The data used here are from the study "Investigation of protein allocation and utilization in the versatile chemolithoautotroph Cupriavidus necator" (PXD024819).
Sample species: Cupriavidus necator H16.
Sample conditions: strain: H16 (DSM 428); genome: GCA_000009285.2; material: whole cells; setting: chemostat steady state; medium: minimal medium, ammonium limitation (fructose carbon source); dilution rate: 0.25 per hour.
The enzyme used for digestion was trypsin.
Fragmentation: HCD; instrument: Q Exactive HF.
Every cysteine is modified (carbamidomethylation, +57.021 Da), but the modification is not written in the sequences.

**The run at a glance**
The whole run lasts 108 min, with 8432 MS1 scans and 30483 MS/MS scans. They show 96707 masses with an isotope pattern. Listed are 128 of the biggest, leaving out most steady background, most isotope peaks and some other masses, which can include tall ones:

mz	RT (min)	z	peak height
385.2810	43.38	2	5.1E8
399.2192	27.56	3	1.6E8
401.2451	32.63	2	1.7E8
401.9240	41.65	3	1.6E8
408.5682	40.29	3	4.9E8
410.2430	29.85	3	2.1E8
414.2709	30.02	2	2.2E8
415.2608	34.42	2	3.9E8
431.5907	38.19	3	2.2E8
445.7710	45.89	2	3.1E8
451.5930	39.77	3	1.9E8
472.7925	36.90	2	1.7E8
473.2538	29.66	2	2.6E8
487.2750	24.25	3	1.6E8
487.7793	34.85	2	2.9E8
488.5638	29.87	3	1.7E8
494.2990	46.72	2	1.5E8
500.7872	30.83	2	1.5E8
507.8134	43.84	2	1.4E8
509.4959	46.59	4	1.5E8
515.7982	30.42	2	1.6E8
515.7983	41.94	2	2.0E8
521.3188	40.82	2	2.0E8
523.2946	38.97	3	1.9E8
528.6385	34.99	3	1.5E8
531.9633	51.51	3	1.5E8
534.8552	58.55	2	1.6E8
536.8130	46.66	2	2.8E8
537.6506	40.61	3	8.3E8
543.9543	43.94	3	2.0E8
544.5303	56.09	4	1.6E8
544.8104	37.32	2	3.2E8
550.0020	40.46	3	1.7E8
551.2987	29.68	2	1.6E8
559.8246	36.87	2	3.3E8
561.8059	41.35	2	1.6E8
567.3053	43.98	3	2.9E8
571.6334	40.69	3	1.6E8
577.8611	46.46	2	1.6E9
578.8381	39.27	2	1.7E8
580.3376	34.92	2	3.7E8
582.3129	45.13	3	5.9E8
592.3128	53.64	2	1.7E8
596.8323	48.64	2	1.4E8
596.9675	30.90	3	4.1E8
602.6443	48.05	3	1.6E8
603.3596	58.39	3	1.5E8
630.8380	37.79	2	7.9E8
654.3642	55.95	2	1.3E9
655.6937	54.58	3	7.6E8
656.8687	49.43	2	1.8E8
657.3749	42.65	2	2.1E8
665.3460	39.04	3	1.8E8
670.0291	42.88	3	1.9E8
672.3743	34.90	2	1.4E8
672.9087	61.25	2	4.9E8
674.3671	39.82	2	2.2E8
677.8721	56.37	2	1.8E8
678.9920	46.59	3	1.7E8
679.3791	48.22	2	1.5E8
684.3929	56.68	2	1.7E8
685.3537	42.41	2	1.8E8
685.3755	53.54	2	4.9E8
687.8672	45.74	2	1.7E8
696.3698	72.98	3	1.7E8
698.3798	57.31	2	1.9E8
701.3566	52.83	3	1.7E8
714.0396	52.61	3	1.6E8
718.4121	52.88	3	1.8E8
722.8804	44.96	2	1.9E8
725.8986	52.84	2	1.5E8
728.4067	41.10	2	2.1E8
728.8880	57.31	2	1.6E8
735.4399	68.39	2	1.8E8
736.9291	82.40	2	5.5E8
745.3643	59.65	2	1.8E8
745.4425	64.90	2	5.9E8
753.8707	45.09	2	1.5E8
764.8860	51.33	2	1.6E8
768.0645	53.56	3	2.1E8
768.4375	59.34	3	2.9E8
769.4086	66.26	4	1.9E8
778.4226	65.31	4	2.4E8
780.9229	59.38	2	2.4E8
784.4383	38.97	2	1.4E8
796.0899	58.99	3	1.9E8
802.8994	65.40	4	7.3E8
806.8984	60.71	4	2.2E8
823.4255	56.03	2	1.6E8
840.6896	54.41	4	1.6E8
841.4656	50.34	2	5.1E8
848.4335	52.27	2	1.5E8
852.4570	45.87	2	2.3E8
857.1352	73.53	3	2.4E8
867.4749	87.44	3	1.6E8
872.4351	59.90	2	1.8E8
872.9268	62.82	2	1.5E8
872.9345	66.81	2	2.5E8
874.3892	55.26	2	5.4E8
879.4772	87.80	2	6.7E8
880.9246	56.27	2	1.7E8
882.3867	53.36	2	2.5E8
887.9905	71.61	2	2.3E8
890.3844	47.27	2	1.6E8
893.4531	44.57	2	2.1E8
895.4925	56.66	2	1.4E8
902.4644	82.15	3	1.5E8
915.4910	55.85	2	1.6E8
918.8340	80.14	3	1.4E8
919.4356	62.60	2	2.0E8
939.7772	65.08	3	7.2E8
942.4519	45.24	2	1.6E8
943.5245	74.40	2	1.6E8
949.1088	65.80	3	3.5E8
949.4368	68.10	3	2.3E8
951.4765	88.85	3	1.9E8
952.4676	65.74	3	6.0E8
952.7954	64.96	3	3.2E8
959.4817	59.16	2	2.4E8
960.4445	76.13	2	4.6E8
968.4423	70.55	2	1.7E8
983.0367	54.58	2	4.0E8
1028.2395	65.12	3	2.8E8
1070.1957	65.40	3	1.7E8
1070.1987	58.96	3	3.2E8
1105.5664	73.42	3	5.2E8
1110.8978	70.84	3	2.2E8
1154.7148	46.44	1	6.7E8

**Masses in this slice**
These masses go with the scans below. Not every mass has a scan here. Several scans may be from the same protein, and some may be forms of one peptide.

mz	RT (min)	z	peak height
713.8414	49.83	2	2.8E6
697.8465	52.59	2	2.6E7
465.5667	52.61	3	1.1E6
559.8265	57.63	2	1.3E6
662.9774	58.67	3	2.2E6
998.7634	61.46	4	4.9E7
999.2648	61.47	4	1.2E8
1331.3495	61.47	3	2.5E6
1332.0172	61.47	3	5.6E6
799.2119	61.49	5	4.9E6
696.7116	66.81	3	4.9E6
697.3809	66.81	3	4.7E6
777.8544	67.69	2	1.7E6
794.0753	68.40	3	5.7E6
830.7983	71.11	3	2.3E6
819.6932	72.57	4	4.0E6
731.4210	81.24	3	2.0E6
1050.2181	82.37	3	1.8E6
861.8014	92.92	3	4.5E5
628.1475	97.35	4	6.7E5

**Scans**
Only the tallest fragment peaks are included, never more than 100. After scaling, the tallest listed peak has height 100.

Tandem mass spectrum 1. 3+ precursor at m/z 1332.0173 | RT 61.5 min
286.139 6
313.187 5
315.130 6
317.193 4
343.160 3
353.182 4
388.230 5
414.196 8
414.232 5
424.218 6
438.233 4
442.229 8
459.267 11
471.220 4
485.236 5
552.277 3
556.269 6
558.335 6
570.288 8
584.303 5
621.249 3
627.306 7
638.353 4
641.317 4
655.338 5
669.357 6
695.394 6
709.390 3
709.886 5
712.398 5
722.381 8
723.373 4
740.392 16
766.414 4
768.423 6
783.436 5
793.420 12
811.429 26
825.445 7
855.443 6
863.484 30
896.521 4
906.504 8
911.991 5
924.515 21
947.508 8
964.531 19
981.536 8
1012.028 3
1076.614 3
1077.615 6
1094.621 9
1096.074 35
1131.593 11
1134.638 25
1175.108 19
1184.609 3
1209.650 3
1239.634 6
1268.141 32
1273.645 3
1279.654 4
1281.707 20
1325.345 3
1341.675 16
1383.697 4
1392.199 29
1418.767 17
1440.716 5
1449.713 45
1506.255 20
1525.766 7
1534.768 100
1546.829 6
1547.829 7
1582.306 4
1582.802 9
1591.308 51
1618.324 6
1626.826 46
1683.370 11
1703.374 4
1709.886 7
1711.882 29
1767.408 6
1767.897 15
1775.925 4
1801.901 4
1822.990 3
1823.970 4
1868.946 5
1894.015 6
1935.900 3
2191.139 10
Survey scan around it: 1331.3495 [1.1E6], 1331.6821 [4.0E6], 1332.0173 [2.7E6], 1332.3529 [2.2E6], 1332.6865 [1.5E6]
Proposed sequence: GVVGEQGLALGIDTFGESAPAEALYQHFGLTPAHVAAAAR with an M+2 precursor [very high]
Source protein: Transketolase, chromosomal (cbbTC, P21725)
Assigned peaks: 317.193 [y3], 388.230 [y4], 459.267 [y5], 558.335 [y6], 695.394 [y7], 863.484 [y9], 964.531 [y10], 1077.615 [y11], 1134.638 [y12], 1281.707 [y13], 1418.767 [y14], 709.886 [y14^2+], 1546.829 [y15], 1709.886 [y16], 855.443 [y16^2+], 911.991 [y17^2+], 1894.015 [y18], 947.508 [y18^2+], 1012.028 [y19^2+], 2191.139 [y21], 1096.074 [y21^2+], 1131.593 [y22^2+], 1175.108 [y23^2+], 1239.634 [y24^2+], 1268.141 [y25^2+], 1341.675 [y26^2+], 1392.199 [y27^2+], 1449.713 [y28^2+], 1506.255 [y29^2+], 1534.768 [y30^2+], 1591.308 [y31^2+], 1626.826 [y32^2+], 1683.370 [y33^2+], 1711.882 [y34^2+], 1868.946 [y37^2+], 313.187 [b4], 442.229 [b5], 570.288 [b6], 627.306 [b7], 740.392 [b8], 811.429 [b9], 924.515 [b10], 981.536 [b11], 1094.621 [b12], 1209.650 [b13], 1801.901 [b19], 1383.697 [y27-NH3^2+], 1525.766 [y30-H2O^2+], 1582.306 [y31-H2O^2+], 1582.802 [y31-NH3^2+], 1618.324 [y32-NH3^2+], 1703.374 [y34-NH3^2+], 424.218 [b5-H2O], 552.277 [b6-H2O], 722.381 [b8-H2O], 723.373 [b8-NH3], 793.420 [b9-H2O], 906.504 [b10-H2O], 1076.614 [b12-H2O], 414.232 [a5], 712.398 [a8], 783.436 [a9], 896.521 [a10], 1325.345 [prec-H2O^3+], 286.139 [int VGE], 315.130 [int GEQ], 414.196 [int VGEQ], 1547.829 [y15 isotope]

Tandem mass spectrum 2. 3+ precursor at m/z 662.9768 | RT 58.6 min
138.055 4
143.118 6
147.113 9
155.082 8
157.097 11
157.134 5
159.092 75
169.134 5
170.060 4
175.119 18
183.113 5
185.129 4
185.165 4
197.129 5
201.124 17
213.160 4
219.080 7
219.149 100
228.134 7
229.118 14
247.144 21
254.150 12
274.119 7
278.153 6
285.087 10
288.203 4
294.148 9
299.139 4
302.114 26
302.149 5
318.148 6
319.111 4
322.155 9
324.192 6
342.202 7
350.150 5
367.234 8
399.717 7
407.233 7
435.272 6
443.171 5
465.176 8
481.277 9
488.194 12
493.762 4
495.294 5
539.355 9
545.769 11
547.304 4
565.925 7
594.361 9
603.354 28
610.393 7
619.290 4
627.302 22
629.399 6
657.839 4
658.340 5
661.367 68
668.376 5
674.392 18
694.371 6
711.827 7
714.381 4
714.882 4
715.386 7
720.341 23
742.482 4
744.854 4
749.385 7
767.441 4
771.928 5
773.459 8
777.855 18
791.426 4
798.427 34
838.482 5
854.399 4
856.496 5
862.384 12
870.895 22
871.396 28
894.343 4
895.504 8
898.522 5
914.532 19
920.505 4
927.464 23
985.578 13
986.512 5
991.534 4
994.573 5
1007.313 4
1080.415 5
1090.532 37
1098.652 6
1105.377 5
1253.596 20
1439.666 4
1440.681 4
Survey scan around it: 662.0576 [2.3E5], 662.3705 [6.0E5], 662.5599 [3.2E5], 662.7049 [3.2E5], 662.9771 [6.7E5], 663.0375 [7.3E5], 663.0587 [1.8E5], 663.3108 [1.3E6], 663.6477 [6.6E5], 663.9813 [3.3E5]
Proposed sequence: FVWDWYYEHPEFIR [very high]
Source protein: TetR/AcrR family transcriptional regulator (H16_A1149, Q0KCI1)
Assigned peaks: 175.119 [y1], 288.203 [y2], 435.272 [y3], 661.367 [y5], 798.427 [y6], 399.717 [y6^2+], 927.464 [y7], 1090.532 [y8], 545.769 [y8^2+], 1253.596 [y9], 627.302 [y9^2+], 1439.666 [y10], 720.341 [y10^2+], 777.855 [y11^2+], 870.895 [y12^2+], 247.144 [b2], 711.827 [y10-NH3^2+], 862.384 [y12-NH3^2+], 219.149 [a2], 274.119 [int WD-CO], 302.114 [int WD], 322.155 [int WY-CO], 350.150 [int WY], 465.176 [int DWY], 488.194 [int WDW], 159.092 [imm(W)], 871.396 [y12^2+ isotope], 1440.681 [y10 isotope]

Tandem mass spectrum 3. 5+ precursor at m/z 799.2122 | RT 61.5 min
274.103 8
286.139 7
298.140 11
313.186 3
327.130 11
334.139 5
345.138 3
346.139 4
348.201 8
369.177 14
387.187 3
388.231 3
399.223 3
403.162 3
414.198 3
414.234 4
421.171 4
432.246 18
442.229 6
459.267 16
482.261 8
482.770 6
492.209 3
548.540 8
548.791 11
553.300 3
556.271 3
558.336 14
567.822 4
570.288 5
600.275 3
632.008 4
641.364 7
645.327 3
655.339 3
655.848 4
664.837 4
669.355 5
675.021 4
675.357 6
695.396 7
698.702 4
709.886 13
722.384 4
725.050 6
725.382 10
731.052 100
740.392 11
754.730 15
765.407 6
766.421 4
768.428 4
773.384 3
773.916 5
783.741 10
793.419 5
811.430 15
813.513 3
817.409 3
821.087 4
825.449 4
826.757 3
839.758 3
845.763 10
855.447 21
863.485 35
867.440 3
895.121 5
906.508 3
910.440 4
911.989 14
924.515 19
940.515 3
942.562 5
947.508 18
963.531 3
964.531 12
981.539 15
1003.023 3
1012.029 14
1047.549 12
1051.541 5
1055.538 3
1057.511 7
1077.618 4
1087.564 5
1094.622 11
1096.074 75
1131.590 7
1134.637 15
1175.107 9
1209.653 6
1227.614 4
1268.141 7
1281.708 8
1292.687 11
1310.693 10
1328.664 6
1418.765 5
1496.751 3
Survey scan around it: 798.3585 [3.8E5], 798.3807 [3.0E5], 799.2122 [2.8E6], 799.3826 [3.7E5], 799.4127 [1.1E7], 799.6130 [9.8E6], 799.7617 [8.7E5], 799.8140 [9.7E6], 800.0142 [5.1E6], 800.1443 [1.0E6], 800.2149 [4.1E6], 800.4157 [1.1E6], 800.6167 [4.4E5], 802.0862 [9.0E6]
Proposed sequence: GVVGEQGLALGIDTFGESAPAEALYQHFGLTPAHVAAAAR [very high]
Source protein: Transketolase, chromosomal (cbbTC, P21725)
Assigned peaks: 388.231 [y4], 459.267 [y5], 558.336 [y6], 695.396 [y7], 348.201 [y7^2+], 863.485 [y9], 432.246 [y9^2+], 964.531 [y10], 482.770 [y10^2+], 1077.618 [y11], 1134.637 [y12], 567.822 [y12^2+], 1281.708 [y13], 1418.765 [y14], 709.886 [y14^2+], 773.916 [y15^2+], 855.447 [y16^2+], 911.989 [y17^2+], 947.508 [y18^2+], 632.008 [y18^3+], 1012.029 [y19^2+], 675.021 [y19^3+], 1047.549 [y20^2+], 698.702 [y20^3+], 1096.074 [y21^2+], 731.052 [y21^3+], 1131.590 [y22^2+], 754.730 [y22^3+], 1175.107 [y23^2+], 783.741 [y23^3+], 826.757 [y24^3+], 1268.141 [y25^2+], 845.763 [y25^3+], 313.186 [b4], 442.229 [b5], 570.288 [b6], 740.392 [b8], 811.430 [b9], 924.515 [b10], 981.539 [b11], 1094.622 [b12], 1209.653 [b13], 1310.693 [b14], 765.407 [y15-NH3^2+], 1003.023 [y19-H2O^2+], 1087.564 [y21-NH3^2+], 722.384 [b8-H2O], 793.419 [b9-H2O], 906.508 [b10-H2O], 963.531 [b11-H2O], 1292.687 [b14-H2O], 414.234 [a5], 274.103 [int GES], 286.139 [int VGE], 298.140 [int PAE], 334.139 [int FGE], 345.138 [int GESA], 369.177 [int APAE], 387.187 [int GIDT], 399.223 [int LGID], 414.198 [int VGEQ], 421.171 [int DTFG], 482.261 [int PAEAL], 645.327 [int PAEALY], 675.357 [y19^3+ isotope]

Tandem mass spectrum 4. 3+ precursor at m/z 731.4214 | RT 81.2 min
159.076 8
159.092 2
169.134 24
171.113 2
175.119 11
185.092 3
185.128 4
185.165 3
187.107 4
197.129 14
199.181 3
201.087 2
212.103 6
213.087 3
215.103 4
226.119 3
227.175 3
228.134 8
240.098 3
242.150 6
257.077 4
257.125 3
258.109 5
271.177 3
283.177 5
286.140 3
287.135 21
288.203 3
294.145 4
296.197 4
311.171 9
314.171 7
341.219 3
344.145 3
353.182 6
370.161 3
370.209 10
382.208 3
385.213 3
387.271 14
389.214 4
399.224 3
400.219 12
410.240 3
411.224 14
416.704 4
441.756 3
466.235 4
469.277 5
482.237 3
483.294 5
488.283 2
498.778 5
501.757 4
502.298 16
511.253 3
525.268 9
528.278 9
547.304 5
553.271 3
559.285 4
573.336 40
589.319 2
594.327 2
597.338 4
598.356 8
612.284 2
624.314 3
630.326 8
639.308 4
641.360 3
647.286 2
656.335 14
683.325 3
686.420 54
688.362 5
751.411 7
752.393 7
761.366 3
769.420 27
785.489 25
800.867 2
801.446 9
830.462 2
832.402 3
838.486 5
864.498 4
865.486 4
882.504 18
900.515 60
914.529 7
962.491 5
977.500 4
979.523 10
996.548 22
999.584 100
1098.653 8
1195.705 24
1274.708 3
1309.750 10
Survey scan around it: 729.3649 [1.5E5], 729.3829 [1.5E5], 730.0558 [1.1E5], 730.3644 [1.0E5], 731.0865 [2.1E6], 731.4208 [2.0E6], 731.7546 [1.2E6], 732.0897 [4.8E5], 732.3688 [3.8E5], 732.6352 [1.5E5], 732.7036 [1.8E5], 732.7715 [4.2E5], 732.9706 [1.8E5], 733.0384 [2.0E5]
Proposed sequence: SAQLQQLINPVVDVLADVIR with an M+1 precursor [very high]
Source protein: TetR/AcrR family transcriptional regulator (H16_A1149, Q0KCI1)
Assigned peaks: 175.119 [y1], 288.203 [y2], 387.271 [y3], 502.298 [y4], 573.336 [y5], 686.420 [y6], 785.489 [y7], 900.515 [y8], 999.584 [y9], 1098.653 [y10], 1195.705 [y11], 598.356 [y11^2+], 1309.750 [y12], 159.076 [b2], 287.135 [b3], 400.219 [b4], 528.278 [b5], 656.335 [b6], 769.420 [b7], 882.504 [b8], 996.548 [b9], 271.177 [y2-NH3], 441.756 [y8-H2O^2+], 382.208 [b4-H2O], 511.253 [b5-NH3], 639.308 [b6-NH3], 751.411 [b7-H2O], 752.393 [b7-NH3], 864.498 [b8-H2O], 865.486 [b8-NH3], 979.523 [b9-NH3], 1274.708 [b12-NH3], 169.134 [int PV-CO], 185.128 [int LA], 187.107 [int VD-CO], 197.129 [int PV], 199.181 [int LI-CO], 212.103 [int NP], 215.103 [int VD], 227.175 [int LI], 228.134 [int IN], 242.150 [int QL], 257.125 [int QQ], 286.140 [int ADV], 296.197 [int PVV], 311.171 [int NPV], 314.171 [int VVD], 341.219 [int LIN], 370.209 [int QLQ], 399.224 [int DVLA], 410.240 [int NPVV], 411.224 [int PVVD], 469.277 [int QLIN], 483.294 [int LQQL]

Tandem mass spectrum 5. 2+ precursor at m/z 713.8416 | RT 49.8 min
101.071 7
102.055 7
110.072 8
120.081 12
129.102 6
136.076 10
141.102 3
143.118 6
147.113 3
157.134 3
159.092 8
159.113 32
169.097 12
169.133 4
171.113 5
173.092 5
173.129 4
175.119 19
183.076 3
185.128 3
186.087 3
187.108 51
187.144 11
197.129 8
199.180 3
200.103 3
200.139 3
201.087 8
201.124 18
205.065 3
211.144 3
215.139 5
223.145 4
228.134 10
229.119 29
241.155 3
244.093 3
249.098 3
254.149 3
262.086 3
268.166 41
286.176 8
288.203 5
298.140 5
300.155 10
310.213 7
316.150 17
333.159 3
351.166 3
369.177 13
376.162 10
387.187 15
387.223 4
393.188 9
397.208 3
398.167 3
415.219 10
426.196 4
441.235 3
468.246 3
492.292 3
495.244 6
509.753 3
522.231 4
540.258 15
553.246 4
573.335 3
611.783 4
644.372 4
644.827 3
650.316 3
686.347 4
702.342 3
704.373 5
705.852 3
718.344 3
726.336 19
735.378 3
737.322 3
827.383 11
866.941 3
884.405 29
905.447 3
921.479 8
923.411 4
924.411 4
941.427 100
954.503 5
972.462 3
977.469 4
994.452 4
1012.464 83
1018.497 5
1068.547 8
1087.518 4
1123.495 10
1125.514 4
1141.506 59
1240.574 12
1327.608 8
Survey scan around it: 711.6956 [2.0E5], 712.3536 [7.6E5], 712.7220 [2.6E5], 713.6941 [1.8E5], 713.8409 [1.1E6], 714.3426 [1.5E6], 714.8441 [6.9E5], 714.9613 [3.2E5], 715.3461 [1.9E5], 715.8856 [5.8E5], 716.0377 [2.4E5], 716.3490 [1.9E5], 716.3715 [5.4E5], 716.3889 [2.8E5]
Proposed sequence: VSVEAGGTWFW(diox)R [high]
Source protein: Transketolase, chromosomal (cbbTC, P21725)
Assigned peaks: 175.119 [y1], 393.188 [y2], 540.258 [y3], 726.336 [y4], 827.383 [y5], 884.405 [y6], 941.427 [y7], 1012.464 [y8], 1141.506 [y9], 1240.574 [y10], 1327.608 [y11], 187.108 [b2], 286.176 [b3], 415.219 [b4], 376.162 [y2-NH3], 923.411 [y7-H2O], 994.452 [y8-H2O], 1123.495 [y9-H2O], 611.783 [y10-H2O^2+], 169.097 [b2-H2O], 268.166 [b3-H2O], 397.208 [b4-H2O], 468.246 [b5-H2O], 159.113 [a2], 387.223 [a4], 173.092 [int EA-CO], 183.076 [int EA-H2O], 186.087 [int AGG], 201.087 [int EA], 201.124 [int VE-CO], 229.119 [int VE], 298.140 [int SVE-H2O], 300.155 [int VEA], 316.150 [int SVE], 387.187 [int SVEA], 102.055 [imm(E)], 120.081 [imm(F)], 159.092 [imm(W)], 924.411 [y7-H2O isotope]

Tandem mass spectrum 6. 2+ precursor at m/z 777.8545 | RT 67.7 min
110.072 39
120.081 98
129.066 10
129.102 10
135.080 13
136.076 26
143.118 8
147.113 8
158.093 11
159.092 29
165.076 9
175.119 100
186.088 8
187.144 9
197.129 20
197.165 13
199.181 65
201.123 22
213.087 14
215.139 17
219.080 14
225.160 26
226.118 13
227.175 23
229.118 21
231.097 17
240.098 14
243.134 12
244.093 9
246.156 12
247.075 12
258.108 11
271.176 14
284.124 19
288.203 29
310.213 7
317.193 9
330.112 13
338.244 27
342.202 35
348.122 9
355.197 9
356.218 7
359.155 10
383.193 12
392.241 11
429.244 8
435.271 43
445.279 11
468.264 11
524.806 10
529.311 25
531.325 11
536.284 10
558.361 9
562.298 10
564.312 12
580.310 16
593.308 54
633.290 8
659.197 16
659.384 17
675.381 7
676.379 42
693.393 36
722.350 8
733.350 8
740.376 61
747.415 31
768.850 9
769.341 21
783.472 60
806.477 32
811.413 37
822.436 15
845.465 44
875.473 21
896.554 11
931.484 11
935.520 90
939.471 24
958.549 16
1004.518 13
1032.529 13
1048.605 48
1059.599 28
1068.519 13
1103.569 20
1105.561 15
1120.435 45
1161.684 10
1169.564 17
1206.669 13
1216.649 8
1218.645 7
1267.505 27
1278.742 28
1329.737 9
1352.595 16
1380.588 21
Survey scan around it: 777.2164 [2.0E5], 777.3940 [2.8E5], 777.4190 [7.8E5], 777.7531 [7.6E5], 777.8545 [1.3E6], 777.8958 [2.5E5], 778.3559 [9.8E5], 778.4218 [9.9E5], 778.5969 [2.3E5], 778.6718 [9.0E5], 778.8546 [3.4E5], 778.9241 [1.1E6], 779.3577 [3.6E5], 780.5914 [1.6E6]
Proposed sequence: not identified

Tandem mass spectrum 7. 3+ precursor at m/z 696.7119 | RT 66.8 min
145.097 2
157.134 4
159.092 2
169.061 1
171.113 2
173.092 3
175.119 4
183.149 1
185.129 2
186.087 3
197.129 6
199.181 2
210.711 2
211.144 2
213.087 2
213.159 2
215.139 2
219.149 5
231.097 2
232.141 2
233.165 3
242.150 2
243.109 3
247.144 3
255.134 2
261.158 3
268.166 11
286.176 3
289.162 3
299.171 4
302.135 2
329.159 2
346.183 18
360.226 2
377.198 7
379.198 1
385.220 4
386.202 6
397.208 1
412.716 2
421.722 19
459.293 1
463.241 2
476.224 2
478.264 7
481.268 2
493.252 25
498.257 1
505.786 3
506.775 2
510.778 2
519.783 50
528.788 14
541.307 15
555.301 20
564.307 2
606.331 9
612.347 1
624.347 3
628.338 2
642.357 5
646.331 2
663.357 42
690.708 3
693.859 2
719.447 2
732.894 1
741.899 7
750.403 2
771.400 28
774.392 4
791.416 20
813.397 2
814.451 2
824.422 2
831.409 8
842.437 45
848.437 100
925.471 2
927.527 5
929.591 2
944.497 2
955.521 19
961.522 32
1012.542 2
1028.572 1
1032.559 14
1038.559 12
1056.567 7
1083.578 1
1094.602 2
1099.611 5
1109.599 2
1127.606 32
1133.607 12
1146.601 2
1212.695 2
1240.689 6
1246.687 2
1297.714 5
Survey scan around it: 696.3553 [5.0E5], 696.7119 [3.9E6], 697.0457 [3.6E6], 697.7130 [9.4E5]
Proposed sequence: RLDGVTEALTALGQGLFGGGR [very high]
Source protein: Dihydrolipoyllysine-residue acetyltransferase component of acetoin cleaving system (acoC, P27747)
Assigned peaks: 175.119 [y1], 232.141 [y2], 289.162 [y3], 346.183 [y4], 493.252 [y5], 606.331 [y6], 663.357 [y7], 791.416 [y8], 848.437 [y9], 961.522 [y10], 481.268 [y10^2+], 1032.559 [y11], 1133.607 [y12], 1246.687 [y13], 385.220 [b3], 541.307 [b5], 642.357 [b6], 771.400 [b7], 386.202 [b7^2+], 842.437 [b8], 421.722 [b8^2+], 955.521 [b9], 478.264 [b9^2+], 1056.567 [b10], 528.788 [b10^2+], 1127.606 [b11], 564.307 [b11^2+], 1240.689 [b12], 1297.714 [b13], 741.899 [b15^2+], 329.159 [y4-NH3], 476.224 [y5-NH3], 646.331 [y7-NH3], 774.392 [y8-NH3], 831.409 [y9-NH3], 944.497 [y10-NH3], 624.347 [b6-H2O], 377.198 [b7-H2O^2+], 824.422 [b8-H2O], 412.716 [b8-H2O^2+], 1038.559 [b10-H2O], 519.783 [b10-H2O^2+], 1109.599 [b11-H2O], 555.301 [b11-H2O^2+], 732.894 [b15-H2O^2+], 927.527 [a9], 1028.572 [a10], 1099.611 [a11], 1212.695 [a12], 690.708 [prec-H2O^3+], 145.097 [int TA-CO], 157.134 [int AL-CO], 171.113 [int LG], 173.092 [int TA], 185.129 [int AL], 186.087 [int GQ], 197.129 [int LT-H2O], 213.087 [int TE-H2O], 215.139 [int LT], 231.097 [int TE], 233.165 [int LF-CO], 242.150 [int ALG], 243.109 [int GQG], 261.158 [int LF], 268.166 [int ALT-H2O], 286.176 [int ALT], 299.171 [int LGQ], 302.135 [int TEA]

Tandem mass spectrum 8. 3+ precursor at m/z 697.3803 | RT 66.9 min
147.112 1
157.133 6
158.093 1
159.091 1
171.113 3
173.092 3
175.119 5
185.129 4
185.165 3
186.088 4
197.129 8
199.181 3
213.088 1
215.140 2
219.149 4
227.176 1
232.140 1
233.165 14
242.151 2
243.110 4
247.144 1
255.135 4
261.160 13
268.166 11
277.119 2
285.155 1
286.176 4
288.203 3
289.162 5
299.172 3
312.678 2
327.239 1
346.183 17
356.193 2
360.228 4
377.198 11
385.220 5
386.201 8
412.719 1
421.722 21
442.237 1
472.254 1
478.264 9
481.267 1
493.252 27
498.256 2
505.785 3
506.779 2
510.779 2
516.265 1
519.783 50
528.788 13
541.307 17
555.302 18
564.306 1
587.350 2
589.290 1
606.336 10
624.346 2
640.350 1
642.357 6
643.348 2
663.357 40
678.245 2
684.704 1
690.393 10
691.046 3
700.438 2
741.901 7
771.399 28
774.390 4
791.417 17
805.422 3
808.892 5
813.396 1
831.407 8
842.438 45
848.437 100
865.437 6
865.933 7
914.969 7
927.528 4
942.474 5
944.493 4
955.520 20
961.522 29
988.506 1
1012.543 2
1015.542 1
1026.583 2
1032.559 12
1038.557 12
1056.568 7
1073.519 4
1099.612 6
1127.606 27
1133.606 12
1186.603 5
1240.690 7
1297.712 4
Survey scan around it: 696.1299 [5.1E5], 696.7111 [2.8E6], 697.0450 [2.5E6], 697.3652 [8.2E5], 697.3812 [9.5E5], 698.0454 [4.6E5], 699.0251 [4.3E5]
Proposed sequence: RLDGVTEALTALGQGLFGGGR with an M+2 precursor [very high]
Source protein: Dihydrolipoyllysine-residue acetyltransferase component of acetoin cleaving system (acoC, P27747)
Assigned peaks: 175.119 [y1], 232.140 [y2], 289.162 [y3], 346.183 [y4], 493.252 [y5], 606.336 [y6], 663.357 [y7], 791.417 [y8], 848.437 [y9], 961.522 [y10], 481.267 [y10^2+], 1032.559 [y11], 1133.606 [y12], 385.220 [b3], 442.237 [b4], 541.307 [b5], 642.357 [b6], 771.399 [b7], 386.201 [b7^2+], 842.438 [b8], 421.722 [b8^2+], 955.520 [b9], 478.264 [b9^2+], 1056.568 [b10], 528.788 [b10^2+], 1127.606 [b11], 564.306 [b11^2+], 1240.690 [b12], 1297.712 [b13], 741.901 [b15^2+], 158.093 [y1-NH3], 774.390 [y8-NH3], 831.407 [y9-NH3], 944.493 [y10-NH3], 624.346 [b6-H2O], 312.678 [b6-H2O^2+], 377.198 [b7-H2O^2+], 412.719 [b8-H2O^2+], 1038.557 [b10-H2O], 519.783 [b10-H2O^2+], 555.302 [b11-H2O^2+], 640.350 [b13-H2O^2+], 927.528 [a9], 1099.612 [a11], 157.133 [int AL-CO], 171.113 [int LG], 173.092 [int TA], 185.129 [int AL], 186.088 [int GQ], 197.129 [int LT-H2O], 215.140 [int LT], 233.165 [int LF-CO], 242.151 [int ALG], 243.110 [int GQG], 261.160 [int LF], 268.166 [int ALT-H2O], 286.176 [int ALT], 299.172 [int LGQ], 356.193 [int LGQG]

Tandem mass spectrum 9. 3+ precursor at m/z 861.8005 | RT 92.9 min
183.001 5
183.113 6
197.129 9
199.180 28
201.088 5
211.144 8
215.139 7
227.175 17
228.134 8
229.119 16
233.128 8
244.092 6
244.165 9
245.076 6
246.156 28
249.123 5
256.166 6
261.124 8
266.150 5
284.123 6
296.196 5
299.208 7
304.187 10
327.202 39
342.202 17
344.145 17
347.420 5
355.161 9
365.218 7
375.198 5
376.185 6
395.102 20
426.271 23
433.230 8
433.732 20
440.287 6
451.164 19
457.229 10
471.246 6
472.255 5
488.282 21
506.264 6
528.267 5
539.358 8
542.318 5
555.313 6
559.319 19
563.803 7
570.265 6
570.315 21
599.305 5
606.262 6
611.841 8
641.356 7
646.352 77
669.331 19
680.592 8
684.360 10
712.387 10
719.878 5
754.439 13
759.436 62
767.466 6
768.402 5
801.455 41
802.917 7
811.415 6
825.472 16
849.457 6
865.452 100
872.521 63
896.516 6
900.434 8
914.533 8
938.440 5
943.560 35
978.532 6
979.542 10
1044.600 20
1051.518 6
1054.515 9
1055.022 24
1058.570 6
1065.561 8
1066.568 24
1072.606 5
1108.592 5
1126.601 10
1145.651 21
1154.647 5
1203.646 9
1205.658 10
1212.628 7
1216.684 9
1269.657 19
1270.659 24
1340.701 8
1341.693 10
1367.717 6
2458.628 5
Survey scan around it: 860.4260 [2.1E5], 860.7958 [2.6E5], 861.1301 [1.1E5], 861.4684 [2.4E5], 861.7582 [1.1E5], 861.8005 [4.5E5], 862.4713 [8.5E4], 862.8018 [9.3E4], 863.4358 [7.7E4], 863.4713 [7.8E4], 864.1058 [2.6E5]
Proposed sequence: VGVAVIDLFTGMYATTAILSALEAR with an M+1 precursor [very high]
Source protein: CoA transferase (H16_B1372, Q0K1G3)
Assigned peaks: 246.156 [y2], 375.198 [y3], 488.282 [y4], 559.319 [y5], 646.352 [y6], 759.436 [y7], 872.521 [y8], 943.560 [y9], 1044.600 [y10], 1145.651 [y11], 1216.684 [y12], 256.166 [b3], 327.202 [b4], 426.271 [b5], 539.358 [b6], 767.466 [b8], 914.533 [b9], 1072.606 [b11], 1203.646 [b12], 896.516 [b9-H2O], 299.208 [a4], 228.134 [int GVA], 342.202 [int IDL], 376.185 [int DLF]

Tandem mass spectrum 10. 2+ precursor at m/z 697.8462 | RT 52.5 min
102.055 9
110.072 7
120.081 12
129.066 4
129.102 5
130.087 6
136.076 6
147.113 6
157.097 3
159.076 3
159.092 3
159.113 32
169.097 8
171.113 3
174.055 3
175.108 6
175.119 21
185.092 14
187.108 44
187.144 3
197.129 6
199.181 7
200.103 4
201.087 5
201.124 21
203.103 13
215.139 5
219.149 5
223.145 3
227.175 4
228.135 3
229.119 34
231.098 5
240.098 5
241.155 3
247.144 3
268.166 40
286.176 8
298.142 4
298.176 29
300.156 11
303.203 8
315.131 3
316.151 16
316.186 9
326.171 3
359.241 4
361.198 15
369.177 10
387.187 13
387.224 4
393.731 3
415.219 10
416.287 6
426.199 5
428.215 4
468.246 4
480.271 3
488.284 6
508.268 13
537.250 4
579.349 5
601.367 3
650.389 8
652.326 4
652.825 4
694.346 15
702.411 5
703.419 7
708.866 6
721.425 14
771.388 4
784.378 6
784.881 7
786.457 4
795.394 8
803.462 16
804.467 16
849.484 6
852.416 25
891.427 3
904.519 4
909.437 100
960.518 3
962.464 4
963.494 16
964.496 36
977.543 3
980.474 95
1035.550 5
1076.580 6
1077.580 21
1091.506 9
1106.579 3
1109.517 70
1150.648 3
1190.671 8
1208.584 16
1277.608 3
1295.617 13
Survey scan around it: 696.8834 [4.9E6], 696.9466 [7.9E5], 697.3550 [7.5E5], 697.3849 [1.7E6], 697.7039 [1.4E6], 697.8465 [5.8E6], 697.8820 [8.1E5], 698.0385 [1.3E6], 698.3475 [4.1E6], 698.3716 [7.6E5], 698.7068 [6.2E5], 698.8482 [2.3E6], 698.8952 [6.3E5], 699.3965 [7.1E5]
Relative to scan 5, this peptide measures about 31.99 Da lighter. Recurring here: scan 5's b2, b3, b4 and y1. Moved by the same mass: scan 5's y2 to 361.198, y3 to 508.268, y4 to 694.346, y5 to 795.394, y6 to 852.416.
Proposed sequence: VSVEAGGTWFWR [very high]
Source protein: Transketolase, chromosomal (cbbTC, P21725)
Assigned peaks: 175.119 [y1], 361.198 [y2], 508.268 [y3], 694.346 [y4], 795.394 [y5], 852.416 [y6], 909.437 [y7], 980.474 [y8], 1109.517 [y9], 1208.584 [y10], 1295.617 [y11], 187.108 [b2], 286.176 [b3], 415.219 [b4], 891.427 [y7-H2O], 962.464 [y8-H2O], 1091.506 [y9-H2O], 1277.608 [y11-H2O], 169.097 [b2-H2O], 268.166 [b3-H2O], 468.246 [b5-H2O], 159.113 [a2], 387.224 [a4], 129.066 [int AG], 159.076 [int GT], 201.087 [int EA], 201.124 [int VE-CO], 229.119 [int VE], 298.142 [int SVE-H2O], 300.156 [int VEA], 315.131 [int EAGG], 316.151 [int SVE], 387.187 [int SVEA], 102.055 [imm(E)], 120.081 [imm(F)], 159.092 [imm(W)]
Apparently also in the isolation window: TTLLCTTIEALR, 2+, precursor 696.38. Ions: 203.103 [b2], 316.186 [b3], 359.241 [y3], 488.284 [y4], 601.367 [y5], 702.411 [y6], 803.462 [y7], 963.494 [y8], 1076.580 [y9]

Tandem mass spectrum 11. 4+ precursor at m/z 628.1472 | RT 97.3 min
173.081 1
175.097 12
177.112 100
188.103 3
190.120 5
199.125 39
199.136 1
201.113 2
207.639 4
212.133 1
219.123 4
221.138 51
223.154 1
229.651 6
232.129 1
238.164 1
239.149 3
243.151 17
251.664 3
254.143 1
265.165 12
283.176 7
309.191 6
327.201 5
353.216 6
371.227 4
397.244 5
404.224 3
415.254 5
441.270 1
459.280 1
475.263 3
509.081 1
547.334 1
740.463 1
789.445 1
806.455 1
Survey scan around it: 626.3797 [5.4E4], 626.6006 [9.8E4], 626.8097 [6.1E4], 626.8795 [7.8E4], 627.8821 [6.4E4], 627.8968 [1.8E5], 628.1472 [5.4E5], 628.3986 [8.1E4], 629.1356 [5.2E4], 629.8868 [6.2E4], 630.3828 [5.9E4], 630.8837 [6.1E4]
Proposed sequence: unidentified

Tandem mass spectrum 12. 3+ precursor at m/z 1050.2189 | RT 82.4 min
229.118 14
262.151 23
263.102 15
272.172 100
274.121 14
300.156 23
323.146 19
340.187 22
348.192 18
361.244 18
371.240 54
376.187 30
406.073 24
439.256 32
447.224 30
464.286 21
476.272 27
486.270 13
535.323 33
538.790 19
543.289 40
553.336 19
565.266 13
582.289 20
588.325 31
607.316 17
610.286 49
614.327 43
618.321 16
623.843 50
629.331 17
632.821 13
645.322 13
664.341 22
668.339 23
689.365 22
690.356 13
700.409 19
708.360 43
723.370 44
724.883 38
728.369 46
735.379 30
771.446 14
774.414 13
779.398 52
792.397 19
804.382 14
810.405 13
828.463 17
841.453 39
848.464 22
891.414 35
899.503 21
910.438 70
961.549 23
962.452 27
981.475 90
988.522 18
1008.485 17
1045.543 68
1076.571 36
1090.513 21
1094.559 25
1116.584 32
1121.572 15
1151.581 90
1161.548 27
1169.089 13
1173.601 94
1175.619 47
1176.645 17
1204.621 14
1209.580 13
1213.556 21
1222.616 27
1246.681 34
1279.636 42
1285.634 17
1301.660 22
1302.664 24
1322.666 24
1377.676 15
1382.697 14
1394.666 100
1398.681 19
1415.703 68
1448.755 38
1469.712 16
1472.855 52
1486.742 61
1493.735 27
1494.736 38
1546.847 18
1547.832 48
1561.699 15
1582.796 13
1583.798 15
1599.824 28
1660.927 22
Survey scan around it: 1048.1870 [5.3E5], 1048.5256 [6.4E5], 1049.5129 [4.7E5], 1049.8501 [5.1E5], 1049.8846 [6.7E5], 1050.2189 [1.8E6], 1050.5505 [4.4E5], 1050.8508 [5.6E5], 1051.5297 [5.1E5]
Proposed sequence: GQHIDIALLDVAMAVLANQGAGFLNAGDVPR with an M+2 precursor [very high]
Source protein: CoA transferase (H16_B1372, Q0K1G3)
Assigned peaks: 272.172 [y2], 371.240 [y3], 486.270 [y4], 543.289 [y5], 614.327 [y6], 728.369 [y7], 841.453 [y8], 988.522 [y9], 1045.543 [y10], 1116.584 [y11], 1173.601 [y12], 1301.660 [y13], 1415.703 [y14], 708.360 [y14^2+], 1486.742 [y15], 1599.824 [y16], 323.146 [b3], 664.341 [b6], 735.379 [b7], 848.464 [b8], 961.549 [b9], 1076.571 [b10], 538.790 [b10^2+], 588.325 [b11^2+], 1246.681 [b12], 623.843 [b12^2+], 689.365 [b13^2+], 1448.755 [b14], 724.883 [b14^2+], 1547.832 [b15], 774.414 [b15^2+], 1398.681 [y14-NH3], 1469.712 [y15-NH3], 1582.796 [y16-NH3], 229.118 [int ID], 274.121 [int AMA], 300.156 [int DIA], 1302.664 [y13 isotope], 1583.798 [y16-NH3 isotope]

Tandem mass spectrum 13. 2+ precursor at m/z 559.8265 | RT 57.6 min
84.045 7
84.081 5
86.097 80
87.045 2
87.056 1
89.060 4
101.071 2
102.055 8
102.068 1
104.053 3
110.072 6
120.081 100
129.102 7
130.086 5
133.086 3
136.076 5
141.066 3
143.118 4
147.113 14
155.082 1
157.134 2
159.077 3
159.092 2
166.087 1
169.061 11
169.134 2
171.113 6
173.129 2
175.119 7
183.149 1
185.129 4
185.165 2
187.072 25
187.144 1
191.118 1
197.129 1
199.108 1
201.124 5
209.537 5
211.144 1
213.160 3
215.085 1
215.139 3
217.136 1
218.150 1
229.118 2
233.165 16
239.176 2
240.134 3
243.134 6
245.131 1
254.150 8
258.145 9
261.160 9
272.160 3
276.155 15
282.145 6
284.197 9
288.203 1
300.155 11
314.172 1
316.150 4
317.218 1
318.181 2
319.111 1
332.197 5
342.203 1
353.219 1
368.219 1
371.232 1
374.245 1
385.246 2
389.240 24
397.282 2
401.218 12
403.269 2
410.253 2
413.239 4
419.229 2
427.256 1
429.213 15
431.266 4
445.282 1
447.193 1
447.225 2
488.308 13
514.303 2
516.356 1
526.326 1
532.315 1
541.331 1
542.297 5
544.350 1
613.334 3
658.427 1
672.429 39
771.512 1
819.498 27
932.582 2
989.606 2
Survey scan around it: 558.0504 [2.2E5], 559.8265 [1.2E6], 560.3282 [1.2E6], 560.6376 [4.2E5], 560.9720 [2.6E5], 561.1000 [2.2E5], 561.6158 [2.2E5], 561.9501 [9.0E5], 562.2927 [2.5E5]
Proposed sequence: EGLFLAVLEK [very high]
Source protein: TetR/AcrR family transcriptional regulator (H16_A1149, Q0KCI1)
Assigned peaks: 147.113 [y1], 276.155 [y2], 389.240 [y3], 488.308 [y4], 672.429 [y6], 819.498 [y7], 410.253 [y7^2+], 932.582 [y8], 989.606 [y9], 187.072 [b2], 300.155 [b3], 447.225 [b4], 129.102 [y1-H2O], 130.086 [y1-NH3], 258.145 [y2-H2O], 371.232 [y3-H2O], 541.331 [y5-H2O], 169.061 [b2-H2O], 282.145 [b3-H2O], 429.213 [b4-H2O], 542.297 [b5-H2O], 613.334 [b6-H2O], 102.055 [a1], 159.077 [a2], 272.160 [a3], 419.229 [a4], 143.118 [int GL-CO], 157.134 [int LA-CO], 171.113 [int GL], 185.129 [int LA], 185.165 [int VL-CO], 213.160 [int VL], 215.139 [int LE-CO], 233.165 [int LF-CO], 243.134 [int LE], 261.160 [int LF], 284.197 [int LAV], 318.181 [int GLF], 332.197 [int FLA], 342.203 [int VLE], 374.245 [int LFL], 397.282 [int LAVL], 413.239 [int AVLE], 431.266 [int GLFL], 445.282 [int LFLA], 84.045 [imm(E-H2O)], 84.081 [imm(K-NH3)], 86.097 [imm(L/I)], 120.081 [imm(F)]

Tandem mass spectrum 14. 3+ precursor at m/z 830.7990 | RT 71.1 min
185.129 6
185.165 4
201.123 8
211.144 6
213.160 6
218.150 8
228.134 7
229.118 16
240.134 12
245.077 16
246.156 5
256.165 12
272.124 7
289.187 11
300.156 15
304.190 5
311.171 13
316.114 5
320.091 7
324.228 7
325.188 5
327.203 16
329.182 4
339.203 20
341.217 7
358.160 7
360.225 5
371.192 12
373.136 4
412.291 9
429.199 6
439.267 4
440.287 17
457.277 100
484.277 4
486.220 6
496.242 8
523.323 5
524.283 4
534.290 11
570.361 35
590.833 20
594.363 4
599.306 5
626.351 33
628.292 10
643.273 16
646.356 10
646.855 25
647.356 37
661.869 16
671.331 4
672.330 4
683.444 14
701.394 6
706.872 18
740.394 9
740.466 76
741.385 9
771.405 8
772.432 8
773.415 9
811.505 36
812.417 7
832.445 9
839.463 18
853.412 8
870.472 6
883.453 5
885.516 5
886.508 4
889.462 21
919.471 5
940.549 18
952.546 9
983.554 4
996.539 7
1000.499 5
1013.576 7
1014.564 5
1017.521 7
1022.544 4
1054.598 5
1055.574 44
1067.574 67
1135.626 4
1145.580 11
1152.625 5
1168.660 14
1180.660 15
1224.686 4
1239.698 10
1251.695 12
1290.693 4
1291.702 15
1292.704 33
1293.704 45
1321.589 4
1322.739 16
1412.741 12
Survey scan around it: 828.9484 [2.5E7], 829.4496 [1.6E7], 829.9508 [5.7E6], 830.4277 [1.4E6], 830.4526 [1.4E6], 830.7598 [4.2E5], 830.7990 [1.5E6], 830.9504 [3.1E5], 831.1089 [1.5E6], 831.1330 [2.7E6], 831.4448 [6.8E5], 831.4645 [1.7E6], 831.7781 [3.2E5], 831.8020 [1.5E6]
Proposed sequence: VGVAIGDQVLDLAALDEAGLLPAAAK [very high]
Source protein: fumarylacetoacetase (fahA, Q0K0L9)
Assigned peaks: 218.150 [y2], 289.187 [y3], 360.225 [y4], 457.277 [y5], 570.361 [y6], 683.444 [y7], 740.466 [y8], 811.505 [y9], 940.549 [y10], 1055.574 [y11], 1168.660 [y12], 1239.698 [y13], 256.165 [b3], 327.203 [b4], 440.287 [b5], 740.394 [b8], 839.463 [b9], 952.546 [b10], 1067.574 [b11], 1180.660 [b12], 1251.695 [b13], 1322.739 [b14], 201.123 [y2-NH3], 1293.704 [y14-NH3], 647.356 [y14-NH3^2+], 412.291 [a5], 185.129 [int AI], 185.165 [int VL-CO], 211.144 [int LP], 213.160 [int VL], 228.134 [int QV], 229.118 [int LD], 240.134 [int PAA], 245.077 [int DE], 300.156 [int DLA], 311.171 [int PAAA], 316.114 [int DEA], 324.228 [int LLP], 341.217 [int QVL], 358.160 [int LDE], 371.192 [int DLAA], 373.136 [int DEAG], 429.199 [int ALDE]

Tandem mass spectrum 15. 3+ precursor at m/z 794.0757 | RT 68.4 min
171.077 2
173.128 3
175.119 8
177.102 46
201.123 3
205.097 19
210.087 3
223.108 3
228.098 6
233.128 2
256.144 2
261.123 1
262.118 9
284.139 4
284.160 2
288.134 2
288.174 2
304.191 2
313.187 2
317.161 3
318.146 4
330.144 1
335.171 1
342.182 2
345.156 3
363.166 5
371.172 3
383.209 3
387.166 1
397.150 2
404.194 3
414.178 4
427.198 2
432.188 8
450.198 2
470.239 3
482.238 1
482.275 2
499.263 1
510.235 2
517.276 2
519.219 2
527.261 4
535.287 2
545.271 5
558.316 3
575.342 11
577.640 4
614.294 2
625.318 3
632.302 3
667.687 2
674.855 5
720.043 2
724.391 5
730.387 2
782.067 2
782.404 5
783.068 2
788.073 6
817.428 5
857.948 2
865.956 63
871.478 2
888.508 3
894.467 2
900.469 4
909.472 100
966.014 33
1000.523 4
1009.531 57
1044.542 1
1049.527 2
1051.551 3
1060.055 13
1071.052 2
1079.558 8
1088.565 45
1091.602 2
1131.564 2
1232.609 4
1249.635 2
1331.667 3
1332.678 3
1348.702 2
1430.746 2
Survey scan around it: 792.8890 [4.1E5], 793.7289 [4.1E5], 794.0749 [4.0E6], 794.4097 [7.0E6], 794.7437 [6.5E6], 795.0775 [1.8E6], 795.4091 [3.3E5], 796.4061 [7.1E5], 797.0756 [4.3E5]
Proposed sequence: GFGTSISPWVVTMEALEPFRR [very high]
Source protein: fumarylacetoacetase (fahA, Q0K0L9)
Assigned peaks: 175.119 [y1], 575.342 [y4], 288.174 [y4^2+], 888.508 [y7], 1249.635 [y10], 625.318 [y10^2+], 1348.702 [y11], 674.855 [y11^2+], 724.391 [y12^2+], 817.428 [y13^2+], 865.956 [y14^2+], 909.472 [y15^2+], 966.014 [y16^2+], 1009.531 [y17^2+], 1060.055 [y18^2+], 1088.565 [y19^2+], 205.097 [b2], 262.118 [b3], 363.166 [b4], 450.198 [b5], 558.316 [y4-NH3], 871.478 [y7-NH3], 1000.523 [y8-NH3], 1331.667 [y11-NH3], 1430.746 [y12-NH3], 900.469 [y15-H2O^2+], 1079.558 [y19-H2O^2+], 345.156 [b4-H2O], 432.188 [b5-H2O], 545.271 [b6-H2O], 632.302 [b7-H2O], 177.102 [a2], 335.171 [a4], 788.073 [prec-H2O^3+], 173.128 [int SI-CO], 201.123 [int SI], 256.144 [int PW-CO], 284.139 [int PW], 371.172 [int SPW], 383.209 [int PWV], 470.239 [int SPWV], 482.275 [int PWVV], 1332.678 [y11-NH3 isotope]

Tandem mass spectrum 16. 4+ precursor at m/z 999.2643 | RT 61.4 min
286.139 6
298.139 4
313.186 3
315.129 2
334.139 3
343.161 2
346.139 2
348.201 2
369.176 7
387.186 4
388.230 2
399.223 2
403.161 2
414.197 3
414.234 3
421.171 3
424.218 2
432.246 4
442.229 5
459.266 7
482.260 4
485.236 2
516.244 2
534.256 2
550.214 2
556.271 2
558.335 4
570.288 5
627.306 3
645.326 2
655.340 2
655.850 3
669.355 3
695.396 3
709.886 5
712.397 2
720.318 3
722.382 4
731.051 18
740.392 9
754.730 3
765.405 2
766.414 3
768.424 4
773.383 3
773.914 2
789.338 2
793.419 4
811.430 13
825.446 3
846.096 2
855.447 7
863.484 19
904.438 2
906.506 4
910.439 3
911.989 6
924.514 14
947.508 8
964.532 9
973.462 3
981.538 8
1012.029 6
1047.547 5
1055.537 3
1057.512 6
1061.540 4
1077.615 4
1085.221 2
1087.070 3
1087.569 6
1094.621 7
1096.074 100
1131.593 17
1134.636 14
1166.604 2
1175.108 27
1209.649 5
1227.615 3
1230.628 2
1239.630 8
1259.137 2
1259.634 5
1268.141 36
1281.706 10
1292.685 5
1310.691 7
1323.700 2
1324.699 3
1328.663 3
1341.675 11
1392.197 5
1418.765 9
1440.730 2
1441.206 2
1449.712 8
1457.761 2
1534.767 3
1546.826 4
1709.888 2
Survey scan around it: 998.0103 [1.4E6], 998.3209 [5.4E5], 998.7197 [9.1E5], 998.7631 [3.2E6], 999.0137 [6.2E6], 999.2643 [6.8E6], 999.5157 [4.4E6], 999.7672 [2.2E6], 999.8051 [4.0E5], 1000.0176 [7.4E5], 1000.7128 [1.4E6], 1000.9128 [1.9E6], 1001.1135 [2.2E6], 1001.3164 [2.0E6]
Proposed sequence: GVVGEQGLALGIDTFGESAPAEALYQHFGLTPAHVAAAAR with an M+2 precursor [very high]
Source protein: Transketolase, chromosomal (cbbTC, P21725)
Assigned peaks: 388.230 [y4], 459.266 [y5], 558.335 [y6], 695.396 [y7], 348.201 [y7^2+], 863.484 [y9], 432.246 [y9^2+], 964.532 [y10], 1077.615 [y11], 1134.636 [y12], 1281.706 [y13], 1418.765 [y14], 709.886 [y14^2+], 1546.826 [y15], 773.914 [y15^2+], 1709.888 [y16], 855.447 [y16^2+], 911.989 [y17^2+], 947.508 [y18^2+], 1012.029 [y19^2+], 1047.547 [y20^2+], 1096.074 [y21^2+], 731.051 [y21^3+], 1131.593 [y22^2+], 754.730 [y22^3+], 1175.108 [y23^2+], 1239.630 [y24^2+], 1268.141 [y25^2+], 1341.675 [y26^2+], 1392.197 [y27^2+], 1449.712 [y28^2+], 1534.767 [y30^2+], 313.186 [b4], 442.229 [b5], 570.288 [b6], 627.306 [b7], 740.392 [b8], 811.430 [b9], 924.514 [b10], 981.538 [b11], 1094.621 [b12], 1209.649 [b13], 1310.691 [b14], 1457.761 [b15], 765.405 [y15-NH3^2+], 1087.070 [y21-H2O^2+], 1087.569 [y21-NH3^2+], 1166.604 [y23-NH3^2+], 1230.628 [y24-H2O^2+], 1259.137 [y25-H2O^2+], 1259.634 [y25-NH3^2+], 1441.206 [y28-NH3^2+], 424.218 [b5-H2O], 722.382 [b8-H2O], 793.419 [b9-H2O], 906.506 [b10-H2O], 1292.685 [b14-H2O], 1440.730 [b15-NH3], 414.234 [a5], 712.397 [a8], 286.139 [int VGE], 298.139 [int PAE], 315.129 [int GEQ], 334.139 [int FGE], 369.176 [int APAE], 387.186 [int GIDT], 399.223 [int LGID], 414.197 [int VGEQ], 421.171 [int DTFG], 482.260 [int PAEAL], 645.326 [int PAEALY]

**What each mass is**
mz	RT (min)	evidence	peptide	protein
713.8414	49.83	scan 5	VSVEAGGTWFW(diox)R	cbbTC
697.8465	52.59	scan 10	VSVEAGGTWFWR	cbbTC
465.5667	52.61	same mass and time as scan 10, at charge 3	VSVEAGGTWFWR	cbbTC
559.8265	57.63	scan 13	EGLFLAVLEK	TetR/AcrR family transcriptional regulator (Q0KCI1)
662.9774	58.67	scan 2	FVWDWYYEHPEFIR	TetR/AcrR family transcriptional regulator (Q0KCI1)
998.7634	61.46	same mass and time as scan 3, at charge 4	GVVGEQGLALGIDTFGESAPAEALYQHFGLTPAHVAAAAR	cbbTC
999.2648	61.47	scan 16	GVVGEQGLALGIDTFGESAPAEALYQHFGLTPAHVAAAAR with an M+2 precursor	cbbTC
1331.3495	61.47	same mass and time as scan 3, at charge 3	GVVGEQGLALGIDTFGESAPAEALYQHFGLTPAHVAAAAR	cbbTC
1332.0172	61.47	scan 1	GVVGEQGLALGIDTFGESAPAEALYQHFGLTPAHVAAAAR with an M+2 precursor	cbbTC
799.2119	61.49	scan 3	GVVGEQGLALGIDTFGESAPAEALYQHFGLTPAHVAAAAR	cbbTC
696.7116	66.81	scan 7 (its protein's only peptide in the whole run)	RLDGVTEALTALGQGLFGGGR	acoC (rests on one peptide)
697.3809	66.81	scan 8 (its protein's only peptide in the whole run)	RLDGVTEALTALGQGLFGGGR with an M+2 precursor	acoC (rests on one peptide)
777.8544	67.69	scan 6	unknown	-
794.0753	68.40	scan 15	GFGTSISPWVVTMEALEPFRR	fahA
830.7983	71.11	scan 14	VGVAIGDQVLDLAALDEAGLLPAAAK	fahA
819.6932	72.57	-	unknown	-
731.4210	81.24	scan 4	SAQLQQLINPVVDVLADVIR with an M+1 precursor	TetR/AcrR family transcriptional regulator (Q0KCI1)
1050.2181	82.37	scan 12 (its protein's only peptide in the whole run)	GQHIDIALLDVAMAVLANQGAGFLNAGDVPR with an M+2 precursor	CoA transferase (Q0K1G3) (rests on one peptide)
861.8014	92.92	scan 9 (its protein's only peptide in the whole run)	VGVAVIDLFTGMYATTAILSALEAR with an M+1 precursor	CoA transferase (Q0K1G3) (rests on one peptide)
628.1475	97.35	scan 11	unknown	-

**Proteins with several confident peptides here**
- Scans 1, 3, 5, 10 and 16: 2 peptides of Transketolase, chromosomal (cbbTC, P21725). These scans cover residues 613-664 of its 670 residues.
- Scans 2, 4 and 13: 3 peptides of TetR/AcrR family transcriptional regulator (H16_A1149, Q0KCI1). These scans cover residues 58-67, 96-109 and 125-144 of its 211 residues.
- Scans 9 and 12: 2 peptides of CoA transferase (H16_B1372, Q0K1G3). These scans cover residues 191-215 and 221-251 of its 432 residues.
- Scans 14 and 15: 2 peptides of fumarylacetoacetase (fahA, Q0K0L9). These scans cover residues 38-63 and 258-278 of its 420 residues.